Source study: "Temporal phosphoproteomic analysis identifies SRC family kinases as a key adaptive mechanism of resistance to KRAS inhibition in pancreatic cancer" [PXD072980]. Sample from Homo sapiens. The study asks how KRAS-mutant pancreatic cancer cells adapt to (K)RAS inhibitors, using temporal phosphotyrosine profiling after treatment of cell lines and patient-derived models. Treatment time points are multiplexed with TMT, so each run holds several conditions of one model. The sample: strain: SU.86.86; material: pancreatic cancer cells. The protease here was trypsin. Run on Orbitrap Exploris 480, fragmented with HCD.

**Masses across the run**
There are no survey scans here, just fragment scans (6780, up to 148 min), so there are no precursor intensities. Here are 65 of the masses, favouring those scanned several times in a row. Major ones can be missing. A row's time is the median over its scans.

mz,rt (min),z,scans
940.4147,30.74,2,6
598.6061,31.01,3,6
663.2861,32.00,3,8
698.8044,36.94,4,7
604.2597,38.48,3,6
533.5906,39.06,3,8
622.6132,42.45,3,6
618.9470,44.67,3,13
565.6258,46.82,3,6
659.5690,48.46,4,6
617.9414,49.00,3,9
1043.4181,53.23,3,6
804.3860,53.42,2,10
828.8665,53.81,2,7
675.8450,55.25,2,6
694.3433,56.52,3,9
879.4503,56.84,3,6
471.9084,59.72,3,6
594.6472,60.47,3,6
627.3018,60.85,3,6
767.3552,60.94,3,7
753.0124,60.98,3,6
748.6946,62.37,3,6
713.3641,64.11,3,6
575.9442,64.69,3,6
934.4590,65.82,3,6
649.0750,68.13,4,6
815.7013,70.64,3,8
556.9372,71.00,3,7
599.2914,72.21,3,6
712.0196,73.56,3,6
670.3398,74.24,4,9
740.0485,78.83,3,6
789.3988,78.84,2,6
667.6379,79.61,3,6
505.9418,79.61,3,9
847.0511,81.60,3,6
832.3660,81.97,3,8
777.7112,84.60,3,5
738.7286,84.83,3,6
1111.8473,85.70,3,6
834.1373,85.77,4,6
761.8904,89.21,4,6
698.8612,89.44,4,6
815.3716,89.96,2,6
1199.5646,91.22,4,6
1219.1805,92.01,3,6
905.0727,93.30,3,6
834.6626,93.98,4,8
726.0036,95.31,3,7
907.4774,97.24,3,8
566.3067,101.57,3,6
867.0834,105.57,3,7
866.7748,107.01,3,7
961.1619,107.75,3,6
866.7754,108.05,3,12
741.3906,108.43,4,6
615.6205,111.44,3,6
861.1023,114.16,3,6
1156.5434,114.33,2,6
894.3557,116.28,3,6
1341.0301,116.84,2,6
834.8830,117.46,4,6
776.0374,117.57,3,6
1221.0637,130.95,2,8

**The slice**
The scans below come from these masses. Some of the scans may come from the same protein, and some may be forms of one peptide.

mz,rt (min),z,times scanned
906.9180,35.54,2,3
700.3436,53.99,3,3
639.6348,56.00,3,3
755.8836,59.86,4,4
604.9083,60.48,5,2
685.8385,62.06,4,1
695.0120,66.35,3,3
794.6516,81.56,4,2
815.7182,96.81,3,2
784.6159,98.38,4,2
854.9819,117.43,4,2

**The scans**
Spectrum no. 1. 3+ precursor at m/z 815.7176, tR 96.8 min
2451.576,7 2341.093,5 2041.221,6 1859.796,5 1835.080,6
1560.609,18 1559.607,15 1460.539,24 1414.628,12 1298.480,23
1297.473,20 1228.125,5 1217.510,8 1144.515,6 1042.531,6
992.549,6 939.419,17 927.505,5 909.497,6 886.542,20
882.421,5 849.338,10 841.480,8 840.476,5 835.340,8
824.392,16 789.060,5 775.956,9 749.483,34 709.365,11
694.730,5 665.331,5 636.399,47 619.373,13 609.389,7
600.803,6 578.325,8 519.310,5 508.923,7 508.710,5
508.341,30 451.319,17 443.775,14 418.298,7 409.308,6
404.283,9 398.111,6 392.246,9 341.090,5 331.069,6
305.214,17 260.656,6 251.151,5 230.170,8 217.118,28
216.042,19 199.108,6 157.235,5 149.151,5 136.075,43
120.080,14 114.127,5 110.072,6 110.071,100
Annotated peaks: 110.071 immonium H | 636.399 y3 | 136.075 immonium Y | 749.483 y4 | 508.341 y2 | 1460.539 b8 | 1298.480 b7+i | 1297.473 b7 | 886.542 y5 | 216.042 immonium Y(ph) | 1560.609 b9+i | 305.214 cleaved tag | 451.319 y1 | 939.419 b5 | 824.392 b4 | 1559.607 b9 | 443.775 y5^2 | 619.373 y3-NH3 | 709.365 b3 | 392.246 b1 | 578.325 b2 | 251.151 int(HL)
Possible identities:
- [TMTpro]-SWMDDY[Phospho]DYVHLQGK[TMTpro], leaning, 65%
- [TMTpro]-SWMDDYDY[Phospho]VHLQGK[TMTpro], doubtful, 35%
Protein: Enhancer of filamentation 1 (NEDD9, Q14511)

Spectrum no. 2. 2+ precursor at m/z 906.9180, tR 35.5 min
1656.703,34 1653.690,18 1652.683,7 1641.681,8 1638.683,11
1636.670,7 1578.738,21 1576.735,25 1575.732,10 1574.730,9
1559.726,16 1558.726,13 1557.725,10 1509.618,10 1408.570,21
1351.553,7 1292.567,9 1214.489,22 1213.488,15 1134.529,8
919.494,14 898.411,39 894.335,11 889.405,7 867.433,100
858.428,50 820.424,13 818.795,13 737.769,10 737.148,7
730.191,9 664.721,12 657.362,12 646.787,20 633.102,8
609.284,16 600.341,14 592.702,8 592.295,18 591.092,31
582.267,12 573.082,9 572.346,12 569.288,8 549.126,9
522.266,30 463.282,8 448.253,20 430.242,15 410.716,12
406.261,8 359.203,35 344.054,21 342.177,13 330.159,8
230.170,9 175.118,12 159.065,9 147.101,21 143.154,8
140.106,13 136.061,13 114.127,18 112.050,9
Annotated peaks: 359.203 y3 | 522.266 y4 | 1214.489 y9+i | 1213.488 y9 | 600.341 b3 | 919.494 b6 | 820.424 b5 | 342.177 y3-NH3 | 175.118 y1 | 572.346 a3 | 657.362 b4 | 894.335 y6 | 406.261 b1 | 463.282 b2
Possible identities:
- [TMTpro]-TGHGYVY[Phospho]EYPSR, fairly confident, 95%
Protein: Enhancer of filamentation 1 (NEDD9, Q14511)

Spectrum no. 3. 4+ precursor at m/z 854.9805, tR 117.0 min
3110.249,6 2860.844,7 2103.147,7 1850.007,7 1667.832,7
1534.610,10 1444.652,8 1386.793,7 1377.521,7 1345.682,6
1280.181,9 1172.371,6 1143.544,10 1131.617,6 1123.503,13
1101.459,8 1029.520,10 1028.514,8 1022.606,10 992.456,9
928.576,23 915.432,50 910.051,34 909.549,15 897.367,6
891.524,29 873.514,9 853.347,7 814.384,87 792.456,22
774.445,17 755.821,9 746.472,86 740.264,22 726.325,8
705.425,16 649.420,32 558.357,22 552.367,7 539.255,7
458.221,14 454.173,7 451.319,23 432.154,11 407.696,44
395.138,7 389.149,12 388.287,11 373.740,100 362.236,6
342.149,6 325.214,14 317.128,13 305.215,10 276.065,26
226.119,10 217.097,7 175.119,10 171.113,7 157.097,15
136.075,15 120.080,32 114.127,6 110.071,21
Annotated peaks: 373.740 y4^2 | 746.472 y4 | 910.051 b12^2 | 649.420 y3 | 120.080 immonium F | 891.524 b6 | 451.319 y1 | 928.576 int(PVGEIK[TMTpro]) | 740.264 int(PQGVY[Phospho]D) | 558.357 b3 | 792.456 b5 | 774.445 b5-H2O | 705.425 b4 | 157.097 int(VG) | 136.075 immonium Y | 325.214 y3^2 | 305.215 cleaved tag | 226.119 int(PQ) | 1022.606 b14^2 | 873.514 b6-H2O | 552.367 y2 | 1386.793 b11 | 362.236 b1
Possible identities:
- [TMTpro]-GPVFSVPVGEIK[TMTpro]PQGVY[Phospho]DIPPTK[TMTpro], confident, 99%
Protein: Enhancer of filamentation 1 (NEDD9, Q14511)

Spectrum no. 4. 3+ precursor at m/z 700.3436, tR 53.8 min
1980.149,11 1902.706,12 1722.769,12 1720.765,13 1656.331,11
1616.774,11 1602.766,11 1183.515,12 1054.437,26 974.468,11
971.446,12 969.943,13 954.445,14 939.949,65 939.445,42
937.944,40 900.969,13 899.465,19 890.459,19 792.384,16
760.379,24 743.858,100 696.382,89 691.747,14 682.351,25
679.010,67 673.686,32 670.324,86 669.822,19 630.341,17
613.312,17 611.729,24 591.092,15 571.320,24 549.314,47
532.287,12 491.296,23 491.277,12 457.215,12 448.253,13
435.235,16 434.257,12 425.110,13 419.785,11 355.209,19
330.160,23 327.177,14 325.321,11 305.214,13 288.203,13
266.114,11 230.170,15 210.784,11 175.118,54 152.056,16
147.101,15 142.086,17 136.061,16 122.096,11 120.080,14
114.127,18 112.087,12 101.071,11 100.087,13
Annotated peaks: 743.858 b6^2 | 696.382 y6-CH4SO | 670.324 b5^2 | 679.010 precursor-CH4SO^3 | 175.118 y1 | 549.314 y5-CH4SO | 1054.437 y8-CH4SO | 760.379 y6 | 491.296 b3^2 | 355.209 y3-CH4SO | 613.312 y5 | 792.384 b7^2 | 954.445 b10-NH3^2 | 120.080 immonium F | 305.214 cleaved tag | 112.087 immonium R-NH3 | 434.257 b1
Possible identities:
- [TMTpro]-EK[TMTpro]DY[Phospho]DFPPPM[Oxidation]R, confident, 99%
Protein: Enhancer of filamentation 1 (NEDD9, Q14511)

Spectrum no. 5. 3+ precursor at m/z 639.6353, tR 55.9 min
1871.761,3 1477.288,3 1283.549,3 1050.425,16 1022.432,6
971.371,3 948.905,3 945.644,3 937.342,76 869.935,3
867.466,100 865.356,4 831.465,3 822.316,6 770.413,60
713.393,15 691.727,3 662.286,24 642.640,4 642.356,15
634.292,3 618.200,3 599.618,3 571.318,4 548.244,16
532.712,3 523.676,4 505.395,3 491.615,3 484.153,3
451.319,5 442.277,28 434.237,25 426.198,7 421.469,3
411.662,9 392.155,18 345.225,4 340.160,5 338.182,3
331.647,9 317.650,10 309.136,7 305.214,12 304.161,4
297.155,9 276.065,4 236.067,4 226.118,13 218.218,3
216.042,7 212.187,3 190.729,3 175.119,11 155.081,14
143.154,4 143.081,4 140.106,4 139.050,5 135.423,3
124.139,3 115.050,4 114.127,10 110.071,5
Annotated peaks: 867.466 y9 | 937.342 b4 | 770.413 y8 | 442.277 y4 | 434.237 y9^2 | 662.286 b2 | 548.244 b1 | 1050.425 b5 | 642.356 y6 | 713.393 y7 | 155.081 int(PG) | 226.118 int(PGA) | 305.214 cleaved tag | 175.119 y1 | 297.155 int(PGAA) | 216.042 immonium Y(ph) | 426.198 int(PGAAE) | 1022.432 a5 | 822.316 b3 | 143.081 int(AA) | 276.065 int(C[Carbamidomethyl]D) | 571.318 y5 | 345.225 y3 | 634.292 a2
Possible identities:
- [TMTpro]-Y[Phospho]NC[Carbamidomethyl]DIPGAAEPVAR, confident, 99%
Protein: Enhancer of filamentation 1 (NEDD9, Q14511)

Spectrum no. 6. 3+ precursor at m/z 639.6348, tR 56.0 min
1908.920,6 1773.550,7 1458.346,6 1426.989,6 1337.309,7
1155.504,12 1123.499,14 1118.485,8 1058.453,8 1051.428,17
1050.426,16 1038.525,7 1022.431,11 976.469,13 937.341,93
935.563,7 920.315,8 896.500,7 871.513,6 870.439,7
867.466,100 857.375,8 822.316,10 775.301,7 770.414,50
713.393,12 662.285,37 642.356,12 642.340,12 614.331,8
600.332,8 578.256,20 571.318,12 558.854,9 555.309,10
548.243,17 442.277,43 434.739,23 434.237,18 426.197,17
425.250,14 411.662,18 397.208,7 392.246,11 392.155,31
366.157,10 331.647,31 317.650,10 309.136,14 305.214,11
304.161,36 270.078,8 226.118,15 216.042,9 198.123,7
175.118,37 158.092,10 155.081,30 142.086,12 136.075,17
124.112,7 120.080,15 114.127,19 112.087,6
Same precursor as scan 5 and at about the same time. The peaks in common include scan 5's y1, y4, y5, y6, y7, y8, y9 and y9^2.
Annotated peaks: 867.466 y9 | 937.341 b4 | 770.414 y8 | 442.277 y4 | 662.285 b2 | 175.118 y1 | 155.081 int(PG) | 434.237 y9^2 | 426.197 int(PGAAE) | 548.243 b1 | 136.075 immonium Y | 1051.428 b5+i | 1050.426 b5 | 226.118 int(PGA) | 425.250 y4-NH3 | 571.318 y5 | 642.356 y6 | 713.393 y7 | 1022.431 a5 | 305.214 cleaved tag | 158.092 y1-NH3 | 822.316 b3 | 216.042 immonium Y(ph) | 920.315 b4-NH3 | 397.208 int(AEPV) | 112.087 immonium R-NH3
Possible identities:
- [TMTpro]-Y[Phospho]NC[Carbamidomethyl]DIPGAAEPVAR, confident, 99%
Protein: Enhancer of filamentation 1 (NEDD9, Q14511)

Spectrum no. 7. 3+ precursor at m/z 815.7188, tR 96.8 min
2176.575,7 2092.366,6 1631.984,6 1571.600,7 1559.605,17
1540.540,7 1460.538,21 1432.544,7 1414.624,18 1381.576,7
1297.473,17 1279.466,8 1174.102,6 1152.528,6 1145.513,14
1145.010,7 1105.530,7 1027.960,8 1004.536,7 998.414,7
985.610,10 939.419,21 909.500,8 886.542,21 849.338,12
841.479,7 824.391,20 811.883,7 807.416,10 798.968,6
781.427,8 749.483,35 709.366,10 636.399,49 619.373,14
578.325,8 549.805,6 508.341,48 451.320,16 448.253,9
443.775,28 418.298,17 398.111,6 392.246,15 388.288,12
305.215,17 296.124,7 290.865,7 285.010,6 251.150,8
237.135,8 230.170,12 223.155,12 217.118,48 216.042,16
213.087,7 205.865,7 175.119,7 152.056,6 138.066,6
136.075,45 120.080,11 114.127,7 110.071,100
Annotated peaks: 110.071 immonium H | 636.399 y3 | 508.341 y2 | 136.075 immonium Y | 749.483 y4 | 443.775 y5^2 | 886.542 y5 | 939.419 b5 | 1460.538 b8 | 824.391 b4 | 305.215 cleaved tag | 1559.605 b9 | 1297.473 b7 | 451.320 y1 | 216.042 immonium Y(ph) | 392.246 b1 | 619.373 y3-NH3 | 223.155 int(HL-CO) | 985.610 y6 | 709.366 b3 | 251.150 int(HL) | 578.325 b2 | 237.135 int(VH) | 1279.466 b7-H2O | 1432.544 a8
Possible identities:
- [TMTpro]-SWMDDY[Phospho]DYVHLQGK[TMTpro], confident, 98%
Protein: Enhancer of filamentation 1 (NEDD9, Q14511)

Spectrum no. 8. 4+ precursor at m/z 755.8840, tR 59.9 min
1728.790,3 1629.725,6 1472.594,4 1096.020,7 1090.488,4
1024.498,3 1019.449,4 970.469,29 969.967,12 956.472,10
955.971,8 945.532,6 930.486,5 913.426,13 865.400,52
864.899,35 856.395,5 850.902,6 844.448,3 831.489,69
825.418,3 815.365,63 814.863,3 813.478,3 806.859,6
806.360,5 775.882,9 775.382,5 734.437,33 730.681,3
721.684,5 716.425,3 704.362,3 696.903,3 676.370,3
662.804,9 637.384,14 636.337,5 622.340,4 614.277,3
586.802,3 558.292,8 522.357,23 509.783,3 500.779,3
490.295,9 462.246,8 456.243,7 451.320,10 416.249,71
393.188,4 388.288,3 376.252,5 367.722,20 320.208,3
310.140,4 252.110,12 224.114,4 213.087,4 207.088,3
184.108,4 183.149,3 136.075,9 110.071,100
Annotated peaks: 110.071 immonium H | 416.249 y5^2 | 831.489 y5 | 815.365 b11^2 | 865.400 b12^2+i | 864.899 b12^2 | 734.437 y4 | 522.357 y2 | 367.722 y4^2 | 637.384 y3 | 913.426 b13^2 | 969.967 b14^2 | 252.110 int(HN) | 451.320 y1 | 136.075 immonium Y | 490.295 b2 | 558.292 b7^2 | 462.246 int(PLHN) | 945.532 y6 | 1629.725 b11 | 806.859 b11-NH3^2 | 636.337 b9^2 | 806.360 b11-H2O^2 | 376.252 b1 | 213.087 int(PD) | 224.114 int(HN-CO) | 310.140 int(PPD) | 813.478 y5-H2O | 730.681 b16^3 | 586.802 b8^2 | 500.779 b6^2 | 1728.790 b12 | 844.448 b5 | 716.425 y4-H2O
Possible identities:
- [TMTpro]-ANPQERDGVY[Phospho]DVPLHNPPDAK[TMTpro], confident, 99%
Protein: Enhancer of filamentation 1 (NEDD9, Q14511)

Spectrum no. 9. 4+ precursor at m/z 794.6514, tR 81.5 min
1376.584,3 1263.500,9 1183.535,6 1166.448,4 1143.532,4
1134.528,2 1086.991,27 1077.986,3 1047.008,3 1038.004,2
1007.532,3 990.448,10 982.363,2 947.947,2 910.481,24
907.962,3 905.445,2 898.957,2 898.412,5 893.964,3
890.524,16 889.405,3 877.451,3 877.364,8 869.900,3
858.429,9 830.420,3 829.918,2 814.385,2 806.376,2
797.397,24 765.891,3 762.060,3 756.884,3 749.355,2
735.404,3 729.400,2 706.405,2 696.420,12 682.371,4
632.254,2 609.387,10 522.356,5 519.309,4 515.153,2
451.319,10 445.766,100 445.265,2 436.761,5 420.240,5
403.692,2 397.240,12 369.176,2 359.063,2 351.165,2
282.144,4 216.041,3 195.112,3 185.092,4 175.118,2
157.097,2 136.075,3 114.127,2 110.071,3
Annotated peaks: 445.766 y6^2 | 1086.991 b16^2 | 797.397 b4 | 910.481 b5 | 890.524 y6 | 397.240 y5^2 | 696.420 y4 | 609.387 y3 | 451.319 y1 | 858.429 b13^2 | 1183.535 b18-NH3^2 | 420.240 b1 | 522.356 y2 | 436.761 y6-H2O^2 | 519.309 b2 | 1143.532 b17^2 | 185.092 int(PS) | 282.144 int(PPS) | 682.371 b3 | 110.071 immonium H | 216.041 immonium Y(ph) | 1007.532 b6 | 830.420 b12^2+i | 907.962 b14^2 | 136.075 immonium Y | 195.112 int(PP) | 1077.986 b16-H2O^2 | 765.891 b11^2 | 756.884 b11-H2O^2 | 829.918 b12^2 | 157.097 int(GV) | 515.153 int(GVY[Phospho]D) | 359.063 int(Y[Phospho]D) | 1134.528 b17-H2O^2 | 369.176 int(PPSS) | 898.957 b14-H2O^2
Possible identities:
- [TMTpro]-DVYDIPPSHTTQGVY[Phospho]DIPPSSAK[TMTpro], doubtful, 30%
- [TMTpro]-DVYDIPPSHT[Phospho]TQGVYDIPPSSAK[TMTpro], doubtful, 25%
- [TMTpro]-DVYDIPPS[Phospho]HTTQGVYDIPPSSAK[TMTpro], doubtful, 25%
- [TMTpro]-DVYDIPPSHTT[Phospho]QGVYDIPPSSAK[TMTpro], doubtful, 20%
Protein: Enhancer of filamentation 1 (NEDD9, Q14511)

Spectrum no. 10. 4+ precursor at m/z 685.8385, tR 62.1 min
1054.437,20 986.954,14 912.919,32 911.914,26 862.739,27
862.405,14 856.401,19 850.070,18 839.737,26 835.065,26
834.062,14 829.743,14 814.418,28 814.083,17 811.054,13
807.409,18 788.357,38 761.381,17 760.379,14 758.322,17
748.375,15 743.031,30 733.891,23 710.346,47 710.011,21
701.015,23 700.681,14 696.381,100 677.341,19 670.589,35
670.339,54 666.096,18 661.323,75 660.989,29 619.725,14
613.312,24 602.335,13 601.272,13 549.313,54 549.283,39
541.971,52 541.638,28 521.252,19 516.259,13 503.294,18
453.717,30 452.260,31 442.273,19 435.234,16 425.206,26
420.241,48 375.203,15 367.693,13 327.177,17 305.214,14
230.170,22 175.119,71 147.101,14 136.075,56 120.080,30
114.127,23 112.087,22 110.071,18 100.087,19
Compared with scan 4, the neutral mass is about 641.32 Da heavier. Shared peaks include that scan's y1, y5 and y6.
Annotated peaks: 696.381 y6-CH4SO | 175.119 y1 | 136.075 immonium Y | 549.313 y5-CH4SO | 541.971 b9^3+i | 420.241 b1 | 710.346 b12^3+i | 549.283 b2 | 452.260 y4-CH4SO | 120.080 immonium F | 660.989 b11^3 | 541.638 b9^3 | 613.312 y5 | 112.087 immonium R-NH3 | 710.011 b12^3 | 1054.437 y8-CH4SO | 677.341 b4 | 503.294 b8^3 | 760.379 y6 | 305.214 cleaved tag | 516.259 y4
Possible identities:
- [TMTpro]-DEAGLREK[TMTpro]DY[Phospho]DFPPPM[Oxidation]R, confident, 99%
Protein: Enhancer of filamentation 1 (NEDD9, Q14511)

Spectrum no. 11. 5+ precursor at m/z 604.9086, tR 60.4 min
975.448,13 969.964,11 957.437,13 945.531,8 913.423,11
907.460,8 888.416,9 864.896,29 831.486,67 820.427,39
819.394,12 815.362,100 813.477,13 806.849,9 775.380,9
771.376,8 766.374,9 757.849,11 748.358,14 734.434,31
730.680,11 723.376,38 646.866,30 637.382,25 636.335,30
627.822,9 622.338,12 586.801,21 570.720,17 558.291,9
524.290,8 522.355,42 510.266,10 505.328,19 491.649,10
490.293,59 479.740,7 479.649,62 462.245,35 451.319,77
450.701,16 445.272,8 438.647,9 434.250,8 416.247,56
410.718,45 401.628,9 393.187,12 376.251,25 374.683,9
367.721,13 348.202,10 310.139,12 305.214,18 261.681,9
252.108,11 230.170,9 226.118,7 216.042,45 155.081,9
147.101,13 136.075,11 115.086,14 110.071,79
The same neutral mass as scan 8, at another charge. The peaks in common include that scan's y1, y2, y3, y4, y4^2, y5, y5^2 and y6.
Annotated peaks: 815.362 b11^2 | 110.071 immonium H | 451.319 y1 | 831.486 y5 | 490.293 b2 | 416.247 y5^2 | 216.042 immonium Y(ph) | 522.355 y2 | 462.245 int(PLHN) | 734.434 y4 | 636.335 b9^2 | 646.866 y9^2 | 864.896 b12^2 | 637.382 y3 | 376.251 b1 | 586.801 b8^2 | 505.328 y2-NH3 | 305.214 cleaved tag | 367.721 y4^2 | 813.477 y5-H2O | 310.139 int(PPD) | 136.075 immonium Y | 252.108 int(HN) | 730.680 b16^3 | 969.964 b14^2 | 757.849 b10^2 | 913.423 b13^2 | 348.202 int(PLH) | 806.849 b11-NH3^2 | 627.822 b9-NH3^2 | 261.681 y2^2 | 558.291 b7^2 | 945.531 y6 | 226.118 int(PQ)
Possible identities:
- [TMTpro]-ANPQERDGVY[Phospho]DVPLHNPPDAK[TMTpro], confident, 99%
Protein: Enhancer of filamentation 1 (NEDD9, Q14511)

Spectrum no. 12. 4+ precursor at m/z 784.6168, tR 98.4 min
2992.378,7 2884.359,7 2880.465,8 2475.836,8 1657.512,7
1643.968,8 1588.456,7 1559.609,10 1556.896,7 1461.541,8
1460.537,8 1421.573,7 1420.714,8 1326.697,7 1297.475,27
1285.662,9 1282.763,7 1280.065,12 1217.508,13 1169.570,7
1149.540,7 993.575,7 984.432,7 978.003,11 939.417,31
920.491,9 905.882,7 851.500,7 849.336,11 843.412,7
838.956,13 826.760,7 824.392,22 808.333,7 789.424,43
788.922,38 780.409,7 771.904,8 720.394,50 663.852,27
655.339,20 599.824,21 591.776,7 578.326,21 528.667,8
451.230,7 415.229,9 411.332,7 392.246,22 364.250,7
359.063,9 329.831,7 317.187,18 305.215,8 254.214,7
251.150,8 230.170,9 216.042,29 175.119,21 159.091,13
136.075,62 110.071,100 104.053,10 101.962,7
Compared with scan 7, this peptide measures about 690.30 Da heavier. Recurring here: scan 7's b1, b2, b4, b5, b7, b8 and b9. Moved by the same mass, divided by the ion's charge: that scan's y3 to 1326.697 (y8 here), y5^2 to 788.922 (y10^2 here).
Annotated peaks: 110.071 immonium H | 136.075 immonium Y | 720.394 y9^2 | 789.424 y10^2+i | 788.922 y10^2 | 939.417 b5 | 216.042 immonium Y(ph) | 663.852 y8^2 | 1297.475 b7 | 392.246 b1 | 824.392 b4 | 599.824 y7^2 | 175.119 y1 | 578.326 b2 | 655.339 y8-NH3^2 | 159.091 immonium W | 1559.609 b9 | 104.053 immonium M | 359.063 int(DY[Phospho]) | 1461.541 b8+i | 251.150 int(HL) | 1460.537 b8 | 305.215 cleaved tag | 1326.697 y8 | 780.409 y10-NH3^2 | 364.250 a1 | 451.230 y3
Possible identities:
- [TMTpro]-SWMDDY[Phospho]DYVHLQGK[TMTpro]EEFER, leaning, 75%
- [TMTpro]-SWMDDYDY[Phospho]VHLQGK[TMTpro]EEFER, doubtful, 25%
Protein: Enhancer of filamentation 1 (NEDD9, Q14511)

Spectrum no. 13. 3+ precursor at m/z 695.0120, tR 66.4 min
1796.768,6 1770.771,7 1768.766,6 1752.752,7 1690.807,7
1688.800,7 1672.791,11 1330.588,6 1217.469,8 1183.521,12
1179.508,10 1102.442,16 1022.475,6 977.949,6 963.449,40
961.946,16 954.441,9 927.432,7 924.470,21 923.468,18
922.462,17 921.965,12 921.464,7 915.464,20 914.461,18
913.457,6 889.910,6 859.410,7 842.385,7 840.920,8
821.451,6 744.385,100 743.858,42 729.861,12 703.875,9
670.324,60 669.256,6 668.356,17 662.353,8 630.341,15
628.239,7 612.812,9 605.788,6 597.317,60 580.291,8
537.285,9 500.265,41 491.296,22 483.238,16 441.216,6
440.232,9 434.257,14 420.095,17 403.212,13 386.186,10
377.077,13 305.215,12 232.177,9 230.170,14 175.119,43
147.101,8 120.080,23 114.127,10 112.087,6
Relative to scan 4, this peptide measures about 15.99 Da lighter. The peaks in common include that scan's b1, b3^2, b5^2, b6^2 and y1. Moved by the same mass: that scan's y5 to 597.317, y6 to 744.385.
Annotated peaks: 744.385 y6 | 597.317 y5 | 670.324 b5^2 | 175.119 y1 | 743.858 b6^2 | 500.265 y4 | 120.080 immonium F | 491.296 b3^2 | 1102.442 y8 | 483.238 y4-NH3 | 434.257 b1 | 403.212 y3 | 305.215 cleaved tag | 386.186 y3-NH3 | 612.812 b4^2 | 662.353 precursor-H3PO4^3 | 1217.469 y9 | 580.291 y5-NH3 | 859.410 y7 | 842.385 y7-NH3 | 112.087 immonium R-NH3
Possible identities:
- [TMTpro]-EK[TMTpro]DY[Phospho]DFPPPMR, confident, 99%
Protein: Enhancer of filamentation 1 (NEDD9, Q14511)

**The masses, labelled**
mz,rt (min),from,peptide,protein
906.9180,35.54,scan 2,[TMTpro]-TGHGYVY[Phospho]EYPSR,NEDD9
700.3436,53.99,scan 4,[TMTpro]-EK[TMTpro]DY[Phospho]DFPPPM[Oxidation]R,NEDD9
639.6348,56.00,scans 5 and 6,[TMTpro]-Y[Phospho]NC[Carbamidomethyl]DIPGAAEPVAR,NEDD9
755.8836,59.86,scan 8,[TMTpro]-ANPQERDGVY[Phospho]DVPLHNPPDAK[TMTpro],NEDD9
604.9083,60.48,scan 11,[TMTpro]-ANPQERDGVY[Phospho]DVPLHNPPDAK[TMTpro],NEDD9
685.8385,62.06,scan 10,[TMTpro]-DEAGLREK[TMTpro]DY[Phospho]DFPPPM[Oxidation]R,NEDD9
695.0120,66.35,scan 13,[TMTpro]-EK[TMTpro]DY[Phospho]DFPPPMR,NEDD9
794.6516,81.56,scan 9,[TMTpro]-DVYDIPPSHTTQGVY[Phospho]DIPPSSAK[TMTpro] (site uncertain),NEDD9
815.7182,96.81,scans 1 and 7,[TMTpro]-SWMDDY[Phospho]DYVHLQGK[TMTpro],NEDD9
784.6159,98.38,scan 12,[TMTpro]-SWMDDY[Phospho]DYVHLQGK[TMTpro]EEFER (site uncertain),NEDD9
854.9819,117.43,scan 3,[TMTpro]-GPVFSVPVGEIK[TMTpro]PQGVY[Phospho]DIPPTK[TMTpro],NEDD9

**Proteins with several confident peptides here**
- Scans 1, 2, 3, 4, 5, 6, 7, 8, 9, 10, 11, 12 and 13: 9 peptides of Enhancer of filamentation 1 (NEDD9, Q14511). These scans cover residues 160-171, 175-220, 232-248, 279-292, 336-356 and 624-642 of its 834 residues.